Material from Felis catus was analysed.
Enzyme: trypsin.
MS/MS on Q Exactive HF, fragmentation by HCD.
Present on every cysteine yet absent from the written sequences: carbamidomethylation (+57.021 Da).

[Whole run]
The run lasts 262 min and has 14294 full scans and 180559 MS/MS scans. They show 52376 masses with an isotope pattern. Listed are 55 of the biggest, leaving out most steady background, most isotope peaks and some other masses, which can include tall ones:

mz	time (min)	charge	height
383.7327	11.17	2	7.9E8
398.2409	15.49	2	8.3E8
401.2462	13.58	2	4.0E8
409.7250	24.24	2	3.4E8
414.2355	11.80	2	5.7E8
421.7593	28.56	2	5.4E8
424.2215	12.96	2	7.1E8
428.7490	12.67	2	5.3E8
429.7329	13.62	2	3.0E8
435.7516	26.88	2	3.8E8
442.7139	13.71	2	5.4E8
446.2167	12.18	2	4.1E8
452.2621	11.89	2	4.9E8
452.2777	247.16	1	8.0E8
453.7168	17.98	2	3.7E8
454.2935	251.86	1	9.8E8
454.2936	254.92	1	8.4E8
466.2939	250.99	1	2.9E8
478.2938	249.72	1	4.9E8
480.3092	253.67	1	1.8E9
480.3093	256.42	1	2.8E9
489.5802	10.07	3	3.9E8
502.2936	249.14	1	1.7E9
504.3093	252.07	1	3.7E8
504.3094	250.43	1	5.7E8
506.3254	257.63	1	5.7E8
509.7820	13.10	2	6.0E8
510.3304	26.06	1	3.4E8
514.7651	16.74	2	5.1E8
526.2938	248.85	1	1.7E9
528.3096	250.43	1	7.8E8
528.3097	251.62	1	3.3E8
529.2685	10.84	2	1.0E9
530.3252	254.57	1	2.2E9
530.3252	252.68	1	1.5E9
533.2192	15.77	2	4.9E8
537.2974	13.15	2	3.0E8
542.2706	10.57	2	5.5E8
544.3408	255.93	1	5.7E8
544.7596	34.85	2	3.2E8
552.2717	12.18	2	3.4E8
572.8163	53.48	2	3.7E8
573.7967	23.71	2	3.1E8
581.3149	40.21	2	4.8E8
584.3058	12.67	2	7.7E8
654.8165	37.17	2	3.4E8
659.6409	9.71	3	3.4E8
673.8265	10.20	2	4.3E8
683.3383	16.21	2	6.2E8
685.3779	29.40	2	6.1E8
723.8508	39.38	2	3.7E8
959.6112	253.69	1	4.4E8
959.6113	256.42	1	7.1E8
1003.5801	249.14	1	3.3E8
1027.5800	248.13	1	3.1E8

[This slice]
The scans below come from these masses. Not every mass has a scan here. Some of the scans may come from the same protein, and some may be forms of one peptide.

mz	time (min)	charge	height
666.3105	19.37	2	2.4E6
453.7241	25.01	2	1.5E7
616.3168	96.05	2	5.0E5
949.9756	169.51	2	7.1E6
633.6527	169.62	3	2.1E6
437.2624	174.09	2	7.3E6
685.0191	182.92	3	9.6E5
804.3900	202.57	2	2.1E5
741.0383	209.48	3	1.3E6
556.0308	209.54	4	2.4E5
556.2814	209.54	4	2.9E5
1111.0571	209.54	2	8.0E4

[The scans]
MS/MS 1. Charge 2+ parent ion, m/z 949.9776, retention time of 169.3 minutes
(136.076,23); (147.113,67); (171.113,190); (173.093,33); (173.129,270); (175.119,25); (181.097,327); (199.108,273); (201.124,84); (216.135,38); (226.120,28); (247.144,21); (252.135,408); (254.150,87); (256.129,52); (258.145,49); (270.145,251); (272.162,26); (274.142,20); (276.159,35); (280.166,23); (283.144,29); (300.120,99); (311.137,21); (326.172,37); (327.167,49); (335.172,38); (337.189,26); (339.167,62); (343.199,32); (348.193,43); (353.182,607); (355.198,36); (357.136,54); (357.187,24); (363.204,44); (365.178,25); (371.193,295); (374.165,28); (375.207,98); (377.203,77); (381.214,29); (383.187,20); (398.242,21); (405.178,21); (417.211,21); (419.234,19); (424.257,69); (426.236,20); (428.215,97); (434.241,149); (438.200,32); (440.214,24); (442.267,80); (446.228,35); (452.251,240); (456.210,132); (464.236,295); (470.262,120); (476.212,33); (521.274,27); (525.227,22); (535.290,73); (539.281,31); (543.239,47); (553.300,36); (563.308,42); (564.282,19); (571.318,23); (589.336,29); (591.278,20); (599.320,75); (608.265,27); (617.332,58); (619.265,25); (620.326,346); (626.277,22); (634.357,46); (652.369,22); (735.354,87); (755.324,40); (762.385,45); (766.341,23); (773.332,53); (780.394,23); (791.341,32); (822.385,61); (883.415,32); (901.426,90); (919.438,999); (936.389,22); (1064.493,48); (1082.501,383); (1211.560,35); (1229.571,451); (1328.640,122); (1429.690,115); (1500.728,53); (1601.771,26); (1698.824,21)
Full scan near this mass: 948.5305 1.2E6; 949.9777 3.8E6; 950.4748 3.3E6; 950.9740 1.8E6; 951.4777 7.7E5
Fragment ions: 147.113 = y1+ +K, 276.159 = y2+ +E, 377.203 = y3+ +T, 464.236 = y4+ +S, 563.308 = y5+ +V, 620.326 = y6+ +G, 735.354 = y7+ +D, 822.385 = y8+ +S, 919.438 = y9+ +P, 1082.501 = y10+ +Y, 1229.571 = y11+ +F, 1328.640 = y12+ +V, 1429.690 = y13+ +T, 1500.728 = y14+ +A, 1601.771 = y15+ +T, 1698.824 = y16+ +P, 201.124 = b2+ +SI, 470.262 = b5+ +PTA, 258.145 = y2-H2O+, 446.228 = y4-H2O+, 901.426 = y9-H2O+, 1064.493 = y10-H2O+, 1211.560 = y11-H2O+, 280.166 = b3-H2O+, 381.214 = b4-H2O+, 452.251 = b5-H2O+, 553.300 = b6-H2O+, 652.369 = b7-H2O+, 173.129 = a2+, 442.267 = a5+, 171.113 = int. PT-CO, 173.093 = int. TA, 181.097 = int. PT-H2O, 199.108 = int. PT, 247.144 = int. VF, 252.135 = int. PTA-H2O, 254.150 = int. ATV-H2O, 256.129 = int. TAT-H2O, 270.145 = int. PTA, 272.162 = int. ATV, 274.142 = int. TAT, 283.144 = int. FY-CO, 300.120 = int. PSD, 311.137 = int. FY, 348.193 = int. TVF, 371.193 = int. PTAT, 456.210 = int. PSDGV, 543.239 = int. PSDGVS, 617.332 = int. PTATVF, 136.076 = imm(Y)
Top candidate: SIPTATVFYPSDGVSTEK (99%)

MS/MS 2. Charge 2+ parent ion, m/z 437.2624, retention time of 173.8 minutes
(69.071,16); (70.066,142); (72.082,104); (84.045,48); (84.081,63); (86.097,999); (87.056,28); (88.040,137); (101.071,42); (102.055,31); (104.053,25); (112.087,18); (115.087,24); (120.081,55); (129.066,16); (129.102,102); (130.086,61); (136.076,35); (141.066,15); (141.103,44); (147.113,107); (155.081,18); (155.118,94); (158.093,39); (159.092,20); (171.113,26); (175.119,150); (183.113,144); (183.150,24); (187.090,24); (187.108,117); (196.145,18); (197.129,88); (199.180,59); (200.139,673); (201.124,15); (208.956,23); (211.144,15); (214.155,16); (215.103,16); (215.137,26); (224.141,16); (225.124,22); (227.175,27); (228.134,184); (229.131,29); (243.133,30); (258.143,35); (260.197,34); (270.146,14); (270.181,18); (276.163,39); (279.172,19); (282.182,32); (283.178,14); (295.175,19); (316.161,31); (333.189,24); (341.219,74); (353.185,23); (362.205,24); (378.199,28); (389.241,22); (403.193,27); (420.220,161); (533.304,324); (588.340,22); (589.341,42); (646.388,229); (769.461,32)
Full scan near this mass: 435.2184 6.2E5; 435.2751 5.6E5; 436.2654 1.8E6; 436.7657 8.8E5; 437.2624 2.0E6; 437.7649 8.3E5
Fragment ions: 175.119 = y1+ +R, 333.189 = y3+ +SA, 420.220 = y4+ +S, 533.304 = y5+ +L, 646.388 = y6+ +I, 228.134 = b2+ +NL, 341.219 = b3+ +I, 158.093 = y1-NH3+, 229.131 = y2-NH3+, 316.161 = y3-NH3+, 403.193 = y4-NH3+, 87.056 = a1+, 200.139 = a2+, 183.113 = int. LS-H2O, 199.180 = int. LI-CO, 201.124 = int. LS, 227.175 = int. LI, 86.097 = imm(L/I), 112.087 = imm(R-NH3)
Top candidate: NLILSSAR (99%)

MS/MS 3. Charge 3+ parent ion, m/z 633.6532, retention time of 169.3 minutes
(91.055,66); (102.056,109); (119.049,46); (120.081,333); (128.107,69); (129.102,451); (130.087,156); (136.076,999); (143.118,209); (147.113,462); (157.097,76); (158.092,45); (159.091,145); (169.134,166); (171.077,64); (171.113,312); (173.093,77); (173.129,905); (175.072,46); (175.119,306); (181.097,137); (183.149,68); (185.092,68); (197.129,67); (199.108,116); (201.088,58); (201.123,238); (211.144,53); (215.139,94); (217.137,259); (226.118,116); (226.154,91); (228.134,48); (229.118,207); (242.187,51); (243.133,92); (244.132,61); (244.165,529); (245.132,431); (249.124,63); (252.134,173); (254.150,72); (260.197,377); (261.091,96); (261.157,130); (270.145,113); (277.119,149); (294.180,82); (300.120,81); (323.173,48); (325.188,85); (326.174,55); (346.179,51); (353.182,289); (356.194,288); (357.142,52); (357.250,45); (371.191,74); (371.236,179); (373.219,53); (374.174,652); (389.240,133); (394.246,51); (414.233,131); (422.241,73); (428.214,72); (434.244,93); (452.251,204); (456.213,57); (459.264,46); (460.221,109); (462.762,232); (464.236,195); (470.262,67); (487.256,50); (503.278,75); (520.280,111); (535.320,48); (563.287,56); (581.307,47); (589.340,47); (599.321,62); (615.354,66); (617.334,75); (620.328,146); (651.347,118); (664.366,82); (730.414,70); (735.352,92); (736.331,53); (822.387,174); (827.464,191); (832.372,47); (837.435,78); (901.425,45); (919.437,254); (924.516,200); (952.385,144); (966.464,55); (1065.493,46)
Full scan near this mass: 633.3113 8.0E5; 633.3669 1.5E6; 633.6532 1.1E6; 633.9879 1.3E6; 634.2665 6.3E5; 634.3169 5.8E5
The same neutral mass as scan 1, at another charge and at about the same time. Recurring here: scan 1's b2+, b5+, y1+, y4+, y6+, y7+, y8+ and y9+.
Fragment ions: 147.113 = y1+ +K, 464.236 = y4+ +STE, 620.328 = y6+ +GV, 735.352 = y7+ +D, 822.387 = y8+ +S, 919.437 = y9+ +P, 460.221 = y9++, 201.123 = b2+ +SI, 470.262 = b5+ +PTA, 129.102 = y1-H2O+, 130.087 = y1-NH3+, 901.425 = y9-H2O+, 452.251 = b5-H2O+, 173.129 = a2+, 252.134 = int. PTA-H2O, 270.145 = int. PTA, 300.120 = int. PSD, 357.142 = int. PSDG, 371.191 = int. PTAT, 456.213 = int. PSDGV, 617.334 = int. PTATVF, 102.056 = imm(E), 120.081 = imm(F), 136.076 = imm(Y)
Top candidate: SIPTATVFYPSDGVSTEK (90%)

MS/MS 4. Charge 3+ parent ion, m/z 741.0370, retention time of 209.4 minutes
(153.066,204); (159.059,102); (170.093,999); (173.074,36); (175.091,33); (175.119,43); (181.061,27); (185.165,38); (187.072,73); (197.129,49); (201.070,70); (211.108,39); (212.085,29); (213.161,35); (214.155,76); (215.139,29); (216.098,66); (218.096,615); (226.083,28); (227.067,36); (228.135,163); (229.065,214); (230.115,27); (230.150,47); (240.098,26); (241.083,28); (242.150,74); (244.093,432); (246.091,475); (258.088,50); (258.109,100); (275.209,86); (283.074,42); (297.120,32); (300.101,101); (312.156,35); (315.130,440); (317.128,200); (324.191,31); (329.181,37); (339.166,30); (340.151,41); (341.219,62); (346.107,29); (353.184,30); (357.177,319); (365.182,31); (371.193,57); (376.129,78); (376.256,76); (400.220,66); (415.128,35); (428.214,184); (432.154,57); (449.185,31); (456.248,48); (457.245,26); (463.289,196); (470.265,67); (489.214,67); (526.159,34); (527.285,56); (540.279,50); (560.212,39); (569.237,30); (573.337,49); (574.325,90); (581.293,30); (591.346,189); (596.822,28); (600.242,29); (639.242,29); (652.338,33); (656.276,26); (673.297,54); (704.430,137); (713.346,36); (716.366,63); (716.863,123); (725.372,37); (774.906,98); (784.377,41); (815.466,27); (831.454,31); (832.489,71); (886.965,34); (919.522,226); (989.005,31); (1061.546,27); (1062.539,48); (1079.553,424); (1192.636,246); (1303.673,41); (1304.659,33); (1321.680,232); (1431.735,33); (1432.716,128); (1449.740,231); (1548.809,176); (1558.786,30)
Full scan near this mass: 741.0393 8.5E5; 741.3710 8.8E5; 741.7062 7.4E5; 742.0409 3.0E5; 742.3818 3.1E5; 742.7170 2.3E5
Fragment ions: 275.209 = y2+ +KK, 376.256 = y3+ +T, 463.289 = y4+ +S, 591.346 = y5+ +Q, 704.430 = y6+ +I, 832.489 = y7+ +Q, 919.522 = y8+ +S, 1079.553 = y9+ +C, 540.279 = y9++, 1192.636 = y10+ +I, 596.822 = y10++, 1321.680 = y11+ +E, 1449.740 = y12+ +Q, 725.372 = y12++, 1548.809 = y13+ +V, 774.906 = y13++, 831.454 = y14++ +I, 246.091 = b2+ +NM, 317.128 = b3+ +A, 432.154 = b4+ +D, 560.212 = b5+ +Q, 673.297 = b6+ +I, 573.337 = y5-H2O+, 574.325 = y5-NH3+, 815.466 = y7-NH3+, 1061.546 = y9-H2O+, 1303.673 = y11-H2O+, 1304.659 = y11-NH3+, 652.338 = y11-H2O++, 1431.735 = y12-H2O+, 1432.716 = y12-NH3+, 716.366 = y12-H2O++, 716.863 = y12-NH3++, 886.965 = y15-NH3++, 229.065 = b2-NH3+, 300.101 = b3-NH3+, 415.128 = b4-NH3+, 656.276 = b6-NH3+, 218.096 = a2+, 185.165 = int. IV-CO, 187.072 = int. AD, 213.161 = int. IV, 214.155 = int. QI-CO, 216.098 = int. SQ, 228.135 = int. VQ, 230.115 = int. QE-CO, 230.150 = int. TK, 240.098 = int. QE-H2O, 242.150 = int. QI, 244.093 = int. DQ, 258.109 = int. QE, 315.130 = int. ADQ, 329.181 = int. SQI, 341.219 = int. QIV, 353.184 = int. QEI-H2O, 357.177 = int. DQI, 371.193 = int. QEI, 376.129 = int. CSQ, 428.214 = int. ADQI, 456.248 = int. DQIV, 470.265 = int. IVQE, 489.214 = int. ICSQ
Top candidate: NMADQIVQEICSQIQSTKK (99%)

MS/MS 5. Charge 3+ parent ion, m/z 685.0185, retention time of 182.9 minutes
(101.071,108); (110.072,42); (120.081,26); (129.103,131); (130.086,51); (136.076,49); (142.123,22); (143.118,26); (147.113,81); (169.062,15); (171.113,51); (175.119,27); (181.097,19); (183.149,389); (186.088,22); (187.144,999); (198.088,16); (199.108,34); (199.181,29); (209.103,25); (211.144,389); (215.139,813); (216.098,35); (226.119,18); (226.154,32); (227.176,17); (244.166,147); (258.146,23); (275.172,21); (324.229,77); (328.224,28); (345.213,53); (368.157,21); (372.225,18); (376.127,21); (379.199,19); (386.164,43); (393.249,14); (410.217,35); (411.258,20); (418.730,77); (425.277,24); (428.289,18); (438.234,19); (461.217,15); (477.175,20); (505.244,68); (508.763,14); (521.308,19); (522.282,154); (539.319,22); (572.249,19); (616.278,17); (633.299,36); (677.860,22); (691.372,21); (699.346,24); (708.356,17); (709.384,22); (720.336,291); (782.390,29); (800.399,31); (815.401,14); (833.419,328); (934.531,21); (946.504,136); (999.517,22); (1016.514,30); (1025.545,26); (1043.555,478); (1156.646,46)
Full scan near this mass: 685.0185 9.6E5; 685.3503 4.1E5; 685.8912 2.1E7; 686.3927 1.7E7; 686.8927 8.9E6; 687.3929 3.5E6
Fragment ions: 147.113 = y1+ +K, 275.172 = y2+ +Q, 438.234 = y3+ +Y, 1016.514 = y8+, 508.763 = y8++, 677.860 = y11++ +PLQ, 171.113 = b2+ +LG, 129.103 = y1-H2O+, 130.086 = y1-NH3+, 258.146 = y2-NH3+, 143.118 = a2+, 101.071 = imm(Q), 110.072 = imm(H), 136.076 = imm(Y)
Top candidate: LGQSDPTPLQHQVDVYQK (90%)
Another precursor seems to contribute: TIIPLISQCTPK (2+, m/z 685.89): 215.139 = b2+, 244.166 = y2+, 328.224 = b3+, 345.213 = y3+, 425.277 = b4+, 505.244 = y4+, 633.299 = y5+, 720.336 = y6+, 833.419 = y7+, 946.504 = y8+, 1043.555 = y9+, 1156.646 = y10+

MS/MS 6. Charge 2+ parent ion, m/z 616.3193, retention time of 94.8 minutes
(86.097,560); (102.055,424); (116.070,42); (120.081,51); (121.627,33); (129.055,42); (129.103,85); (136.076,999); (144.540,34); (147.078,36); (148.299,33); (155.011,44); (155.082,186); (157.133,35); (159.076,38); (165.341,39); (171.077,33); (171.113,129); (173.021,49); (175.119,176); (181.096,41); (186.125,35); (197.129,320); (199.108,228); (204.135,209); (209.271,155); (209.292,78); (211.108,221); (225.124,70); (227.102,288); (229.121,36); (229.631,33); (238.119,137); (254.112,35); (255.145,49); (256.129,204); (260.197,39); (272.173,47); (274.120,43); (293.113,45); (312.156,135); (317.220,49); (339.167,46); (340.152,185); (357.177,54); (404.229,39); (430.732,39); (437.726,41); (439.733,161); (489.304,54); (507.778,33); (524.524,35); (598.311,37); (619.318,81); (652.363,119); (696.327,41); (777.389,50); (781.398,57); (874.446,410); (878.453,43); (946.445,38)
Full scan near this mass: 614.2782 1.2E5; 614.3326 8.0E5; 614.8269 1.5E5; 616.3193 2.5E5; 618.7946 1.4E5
Fragment ions: 204.135 = y2+ +GK, 317.220 = y3+ +L, 489.304 = y5+ +TA, 652.363 = y6+ +Y, 781.398 = y7+ +E, 878.453 = y8+ +P, 439.733 = y8++, 225.124 = b2+ +(pyro)-QL, 129.103 = y1-H2O+, 186.125 = y2-H2O+, 430.732 = y8-H2O++, 197.129 = a2+, 86.097 = imm(L/I), 102.055 = imm(E), 136.076 = imm(Y)
Top candidate: (pyro)-QLEPEYTALGK (99%)

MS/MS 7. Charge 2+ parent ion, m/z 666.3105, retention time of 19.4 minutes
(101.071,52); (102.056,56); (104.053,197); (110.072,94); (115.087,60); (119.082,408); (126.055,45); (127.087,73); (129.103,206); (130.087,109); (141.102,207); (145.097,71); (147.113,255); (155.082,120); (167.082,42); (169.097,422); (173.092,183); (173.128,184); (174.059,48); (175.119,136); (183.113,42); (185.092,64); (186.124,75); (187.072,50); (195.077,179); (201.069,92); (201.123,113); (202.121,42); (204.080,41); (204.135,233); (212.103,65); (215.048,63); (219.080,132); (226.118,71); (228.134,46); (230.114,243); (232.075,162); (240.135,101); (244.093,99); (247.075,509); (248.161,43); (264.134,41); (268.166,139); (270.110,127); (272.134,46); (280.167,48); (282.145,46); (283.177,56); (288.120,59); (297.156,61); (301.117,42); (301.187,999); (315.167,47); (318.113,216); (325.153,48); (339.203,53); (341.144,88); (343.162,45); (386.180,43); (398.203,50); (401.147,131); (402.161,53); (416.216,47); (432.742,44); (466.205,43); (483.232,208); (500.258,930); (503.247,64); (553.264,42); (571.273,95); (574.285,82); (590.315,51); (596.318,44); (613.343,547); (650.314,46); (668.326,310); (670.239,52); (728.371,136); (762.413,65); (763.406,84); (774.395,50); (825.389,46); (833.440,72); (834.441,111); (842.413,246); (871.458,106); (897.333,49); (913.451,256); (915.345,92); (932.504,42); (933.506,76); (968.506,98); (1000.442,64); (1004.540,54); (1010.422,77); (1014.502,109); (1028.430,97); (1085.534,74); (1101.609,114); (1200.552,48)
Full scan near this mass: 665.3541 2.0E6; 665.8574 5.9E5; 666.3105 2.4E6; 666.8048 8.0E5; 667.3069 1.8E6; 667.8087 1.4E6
Fragment ions: 175.119 = y1+ +R, 500.258 = y4+ +PNN, 613.343 = y5+ +I, 728.371 = y6+ +D, 842.413 = y7+ +N, 913.451 = y8+ +A, 1014.502 = y9+ +T, 1085.534 = y10+ +A, 1200.552 = y11+ +D, 247.075 = b2+ +MD, 318.113 = b3+ +A, 272.134 = y2-NH3+, 386.180 = y3-NH3+, 483.232 = y4-NH3+, 596.318 = y5-NH3+, 825.389 = y7-NH3+, 401.147 = b4-H2O+, 219.080 = a2+, 270.110 = int. DAT-H2O, 288.120 = int. DAT, 301.117 = int. AND, 343.162 = int. NDI, 402.161 = int. TAND, 104.053 = imm(M)
Top candidate: MDATANDIPNNR (99%)
Another precursor seems to contribute: TQPAVATAATAAEK (2+, m/z 665.35): 147.113 = y1+, 230.114 = b2+, 398.203 = b4+, 590.315 = y6+, 833.440 = y9+, 932.504 = y10+

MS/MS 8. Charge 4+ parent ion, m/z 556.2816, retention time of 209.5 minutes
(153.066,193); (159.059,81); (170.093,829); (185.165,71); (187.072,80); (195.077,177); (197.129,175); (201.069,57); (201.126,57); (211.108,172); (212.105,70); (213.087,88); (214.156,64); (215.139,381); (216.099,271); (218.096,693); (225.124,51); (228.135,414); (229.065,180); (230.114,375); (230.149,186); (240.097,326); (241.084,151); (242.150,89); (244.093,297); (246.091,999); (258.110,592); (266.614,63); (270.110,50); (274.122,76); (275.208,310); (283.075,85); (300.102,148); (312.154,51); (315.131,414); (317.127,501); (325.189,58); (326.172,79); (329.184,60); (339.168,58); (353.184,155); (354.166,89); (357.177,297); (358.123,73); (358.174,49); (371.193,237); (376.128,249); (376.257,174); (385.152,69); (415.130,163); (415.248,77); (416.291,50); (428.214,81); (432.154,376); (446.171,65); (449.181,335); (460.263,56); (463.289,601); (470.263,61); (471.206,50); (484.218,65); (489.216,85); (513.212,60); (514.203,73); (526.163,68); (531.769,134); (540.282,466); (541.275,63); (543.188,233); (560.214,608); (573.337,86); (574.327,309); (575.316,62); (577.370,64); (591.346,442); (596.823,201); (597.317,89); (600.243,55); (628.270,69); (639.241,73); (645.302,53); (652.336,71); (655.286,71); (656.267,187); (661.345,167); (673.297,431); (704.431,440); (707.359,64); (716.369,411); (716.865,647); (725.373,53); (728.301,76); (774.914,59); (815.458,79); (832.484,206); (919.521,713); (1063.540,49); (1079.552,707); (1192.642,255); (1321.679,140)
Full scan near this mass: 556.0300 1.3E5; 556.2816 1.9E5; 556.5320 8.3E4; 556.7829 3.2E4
Fragment ions: 275.208 = y2+ +KK, 376.257 = y3+ +T, 463.289 = y4+ +S, 591.346 = y5+ +Q, 704.431 = y6+ +I, 832.484 = y7+ +Q, 919.521 = y8+ +S, 460.263 = y8++, 1079.552 = y9+ +C, 540.282 = y9++, 1192.642 = y10+ +I, 596.823 = y10++, 1321.679 = y11+ +E, 661.345 = y11++, 725.373 = y12++ +Q, 774.914 = y13++ +V, 597.317 = y15+++ +QI, 246.091 = b2+ +NM, 317.127 = b3+ +A, 432.154 = b4+ +D, 560.214 = b5+ +Q, 673.297 = b6+ +I, 573.337 = y5-H2O+, 574.327 = y5-NH3+, 815.458 = y7-NH3+, 531.769 = y9-NH3++, 652.336 = y11-H2O++, 716.369 = y12-H2O++, 716.865 = y12-NH3++, 229.065 = b2-NH3+, 300.102 = b3-NH3+, 415.130 = b4-NH3+, 543.188 = b5-NH3+, 655.286 = b6-H2O+, 656.267 = b6-NH3+, 218.096 = a2+, 645.302 = a6+, 187.072 = int. AD, 214.156 = int. QI-CO, 216.099 = int. SQ, 228.135 = int. VQ, 230.114 = int. QE-CO, 230.149 = int. TK, 240.097 = int. QE-H2O, 242.150 = int. QI, 244.093 = int. DQ, 258.110 = int. QE, 274.122 = int. IC, 315.131 = int. ADQ, 329.184 = int. SQI, 353.184 = int. QEI-H2O, 357.177 = int. DQI, 371.193 = int. QEI, 376.128 = int. CSQ, 428.214 = int. ADQI, 446.171 = int. MADQ, 470.263 = int. IVQE, 489.216 = int. ICSQ
Top candidate: NMADQIVQEICSQIQSTKK with an M+1 precursor (99%)

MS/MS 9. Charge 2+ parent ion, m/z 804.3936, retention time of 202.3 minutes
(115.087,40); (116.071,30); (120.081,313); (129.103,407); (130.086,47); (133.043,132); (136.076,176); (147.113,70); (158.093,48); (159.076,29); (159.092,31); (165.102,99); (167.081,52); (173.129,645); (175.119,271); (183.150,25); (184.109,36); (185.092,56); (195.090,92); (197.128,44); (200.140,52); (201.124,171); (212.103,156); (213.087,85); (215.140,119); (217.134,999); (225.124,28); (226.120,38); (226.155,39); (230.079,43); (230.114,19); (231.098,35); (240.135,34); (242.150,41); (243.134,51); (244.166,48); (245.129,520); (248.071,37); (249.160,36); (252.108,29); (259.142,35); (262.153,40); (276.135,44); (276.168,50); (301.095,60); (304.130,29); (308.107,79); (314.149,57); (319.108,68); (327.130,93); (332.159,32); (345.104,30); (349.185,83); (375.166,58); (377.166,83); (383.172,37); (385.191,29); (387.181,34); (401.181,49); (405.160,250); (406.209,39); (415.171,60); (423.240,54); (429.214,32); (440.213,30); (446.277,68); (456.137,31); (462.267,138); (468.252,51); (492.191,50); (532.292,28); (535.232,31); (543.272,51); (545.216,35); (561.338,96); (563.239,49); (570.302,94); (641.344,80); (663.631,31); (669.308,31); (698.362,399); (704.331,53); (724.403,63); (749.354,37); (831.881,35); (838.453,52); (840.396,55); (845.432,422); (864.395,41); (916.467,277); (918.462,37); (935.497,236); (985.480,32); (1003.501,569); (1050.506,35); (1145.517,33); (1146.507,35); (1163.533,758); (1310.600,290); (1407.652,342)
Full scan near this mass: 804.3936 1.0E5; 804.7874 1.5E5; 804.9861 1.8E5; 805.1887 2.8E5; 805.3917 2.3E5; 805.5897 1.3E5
Fragment ions: 175.119 = y1+ +R, 276.168 = y2+ +T, 423.240 = y3+ +F, 570.302 = y4+ +F, 641.344 = y5+ +A, 698.362 = y6+ +G, 845.432 = y7+ +F, 916.467 = y8+ +A, 1003.501 = y9+ +S, 1163.533 = y10+ +C, 1310.600 = y11+ +F, 1407.652 = y12+ +P, 704.331 = y12++, 201.124 = b2+ +TV, 158.093 = y1-NH3+, 259.142 = y2-NH3+, 406.209 = y3-NH3+, 1145.517 = y10-H2O+, 1146.507 = y10-NH3+, 173.129 = a2+, 159.076 = int. SA, 197.128 = int. VP, 217.134 = int. PF-CO, 245.129 = int. PF, 248.071 = int. CS, 276.135 = int. AFG, 301.095 = int. CSA-H2O, 308.107 = int. FC, 319.108 = int. CSA, 405.160 = int. PFC, 492.191 = int. PFCS, 120.081 = imm(F), 133.043 = imm(C(cam))
Top candidate: TVPFCSAFGAFFTR (99%)

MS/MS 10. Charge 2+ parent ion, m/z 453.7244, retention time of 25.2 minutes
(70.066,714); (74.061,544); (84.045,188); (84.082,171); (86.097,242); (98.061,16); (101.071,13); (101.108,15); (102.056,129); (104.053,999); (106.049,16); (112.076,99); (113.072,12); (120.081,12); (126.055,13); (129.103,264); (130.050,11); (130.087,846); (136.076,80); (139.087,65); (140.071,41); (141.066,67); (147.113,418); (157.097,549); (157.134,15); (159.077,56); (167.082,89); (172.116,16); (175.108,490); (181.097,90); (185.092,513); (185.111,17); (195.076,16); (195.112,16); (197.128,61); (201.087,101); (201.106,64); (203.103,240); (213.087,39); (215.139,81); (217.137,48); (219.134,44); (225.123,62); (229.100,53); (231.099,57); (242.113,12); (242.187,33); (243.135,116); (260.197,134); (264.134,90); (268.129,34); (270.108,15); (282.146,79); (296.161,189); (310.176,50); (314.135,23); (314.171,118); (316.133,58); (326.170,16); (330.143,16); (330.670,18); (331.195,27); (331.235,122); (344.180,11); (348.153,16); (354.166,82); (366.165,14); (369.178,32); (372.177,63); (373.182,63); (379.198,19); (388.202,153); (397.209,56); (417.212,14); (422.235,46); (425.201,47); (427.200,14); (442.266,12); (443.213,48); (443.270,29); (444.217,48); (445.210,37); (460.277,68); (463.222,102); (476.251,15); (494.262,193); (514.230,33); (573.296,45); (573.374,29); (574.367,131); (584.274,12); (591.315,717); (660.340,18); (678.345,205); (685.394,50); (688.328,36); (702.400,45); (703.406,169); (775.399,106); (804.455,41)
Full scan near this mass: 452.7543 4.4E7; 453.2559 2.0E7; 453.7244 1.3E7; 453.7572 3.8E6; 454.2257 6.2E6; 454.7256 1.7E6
Fragment ions: 147.113 = y1+ +K, 310.176 = y2+ +Y, 397.209 = y3+ +S, 494.262 = y4+ +P, 591.315 = y5+ +P, 296.161 = y5++, 678.345 = y6+ +S, 775.399 = y7+ +P, 388.202 = y7++, 229.100 = b2+ +MP, 316.133 = b3+ +S, 129.103 = y1-H2O+, 130.087 = y1-NH3+, 379.198 = y3-H2O+, 476.251 = y4-H2O+, 660.340 = y6-H2O+, 330.670 = y6-H2O++, 201.106 = a2+, 445.210 = prec-NH3++, 157.097 = int. PS-CO, 167.082 = int. PS-H2O, 185.092 = int. PS, 195.112 = int. PP, 264.134 = int. PSP-H2O, 282.146 = int. PSP, 330.143 = int. PSY-H2O, 348.153 = int. PSY, 369.178 = int. SPPS, 70.066 = imm(P), 84.082 = imm(K-NH3), 101.108 = imm(K), 104.053 = imm(M), 136.076 = imm(Y)
Top candidate: MPSPPSYK (99%)

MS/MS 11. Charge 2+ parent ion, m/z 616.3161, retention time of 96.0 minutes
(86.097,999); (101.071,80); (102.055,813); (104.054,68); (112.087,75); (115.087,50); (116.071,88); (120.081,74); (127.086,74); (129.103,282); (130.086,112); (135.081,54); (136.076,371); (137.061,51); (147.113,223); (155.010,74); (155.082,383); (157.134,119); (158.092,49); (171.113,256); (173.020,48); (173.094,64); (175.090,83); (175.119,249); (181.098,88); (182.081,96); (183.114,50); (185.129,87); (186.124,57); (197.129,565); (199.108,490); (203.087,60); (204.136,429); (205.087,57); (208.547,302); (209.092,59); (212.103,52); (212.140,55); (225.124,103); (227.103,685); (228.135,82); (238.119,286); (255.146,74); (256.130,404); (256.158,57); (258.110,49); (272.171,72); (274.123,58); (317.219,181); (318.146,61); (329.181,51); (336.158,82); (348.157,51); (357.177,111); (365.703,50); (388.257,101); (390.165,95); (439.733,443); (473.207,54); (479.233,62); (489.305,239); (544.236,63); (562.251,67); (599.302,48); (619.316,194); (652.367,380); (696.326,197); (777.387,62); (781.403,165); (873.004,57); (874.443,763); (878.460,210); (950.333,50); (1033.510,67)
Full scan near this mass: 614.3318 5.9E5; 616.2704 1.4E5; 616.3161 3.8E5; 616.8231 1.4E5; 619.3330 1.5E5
Same precursor as scan 6. Shared peaks include that scan's b2+, y2+, y3+, y5+, y6+, y7+, y8+ and y8++.
Fragment ions: 147.113 = y1+ +K, 204.136 = y2+ +G, 317.219 = y3+ +L, 388.257 = y4+ +A, 489.305 = y5+ +T, 652.367 = y6+ +Y, 781.403 = y7+ +E, 878.460 = y8+ +P, 439.733 = y8++, 225.124 = b2+ +(pyro)-QL, 129.103 = y1-H2O+, 130.086 = y1-NH3+, 186.124 = y2-H2O+, 336.158 = b3-H2O+, 562.251 = b5-H2O+, 197.129 = a2+, 390.165 = int. PEY, 86.097 = imm(L/I), 101.071 = imm(Q), 102.055 = imm(E), 136.076 = imm(Y)
Top candidate: (pyro)-QLEPEYTALGK (99%)

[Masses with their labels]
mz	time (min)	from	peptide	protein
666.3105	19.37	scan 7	MDATANDIPNNR	PDIA4
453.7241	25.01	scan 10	MPSPPSYK	TKT
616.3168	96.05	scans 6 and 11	(pyro)-QLEPEYTALGK	PDIA4
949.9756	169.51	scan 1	SIPTATVFYPSDGVSTEK	TKT
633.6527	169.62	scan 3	SIPTATVFYPSDGVSTEK	TKT
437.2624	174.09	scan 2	NLILSSAR	TKT
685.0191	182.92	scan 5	LGQSDPTPLQHQVDVYQK	TKT
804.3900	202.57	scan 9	TVPFCSAFGAFFTR	TKT
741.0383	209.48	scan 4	NMADQIVQEICSQIQSTKK	TKT
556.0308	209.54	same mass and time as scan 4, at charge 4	NMADQIVQEICSQIQSTKK	TKT
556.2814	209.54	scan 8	NMADQIVQEICSQIQSTKK with an M+1 precursor	TKT
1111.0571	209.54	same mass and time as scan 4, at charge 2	NMADQIVQEICSQIQSTKK	TKT

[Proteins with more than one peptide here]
- Scans 1, 2, 3, 4, 5, 8, 9 and 10: 6 peptides of Transketolase (TKT, A0ABI7YVR3). These scans cover residues 250-267, 328-346, 366-373, 445-458, 502-519 and 606-613 of its 686 residues.
- Scans 6, 7 and 11: 2 peptides of Protein disulfide-isomerase (PDIA4, A0ABI8A4T8). These scans cover residues 710-720 and 733-744 of its 795 residues.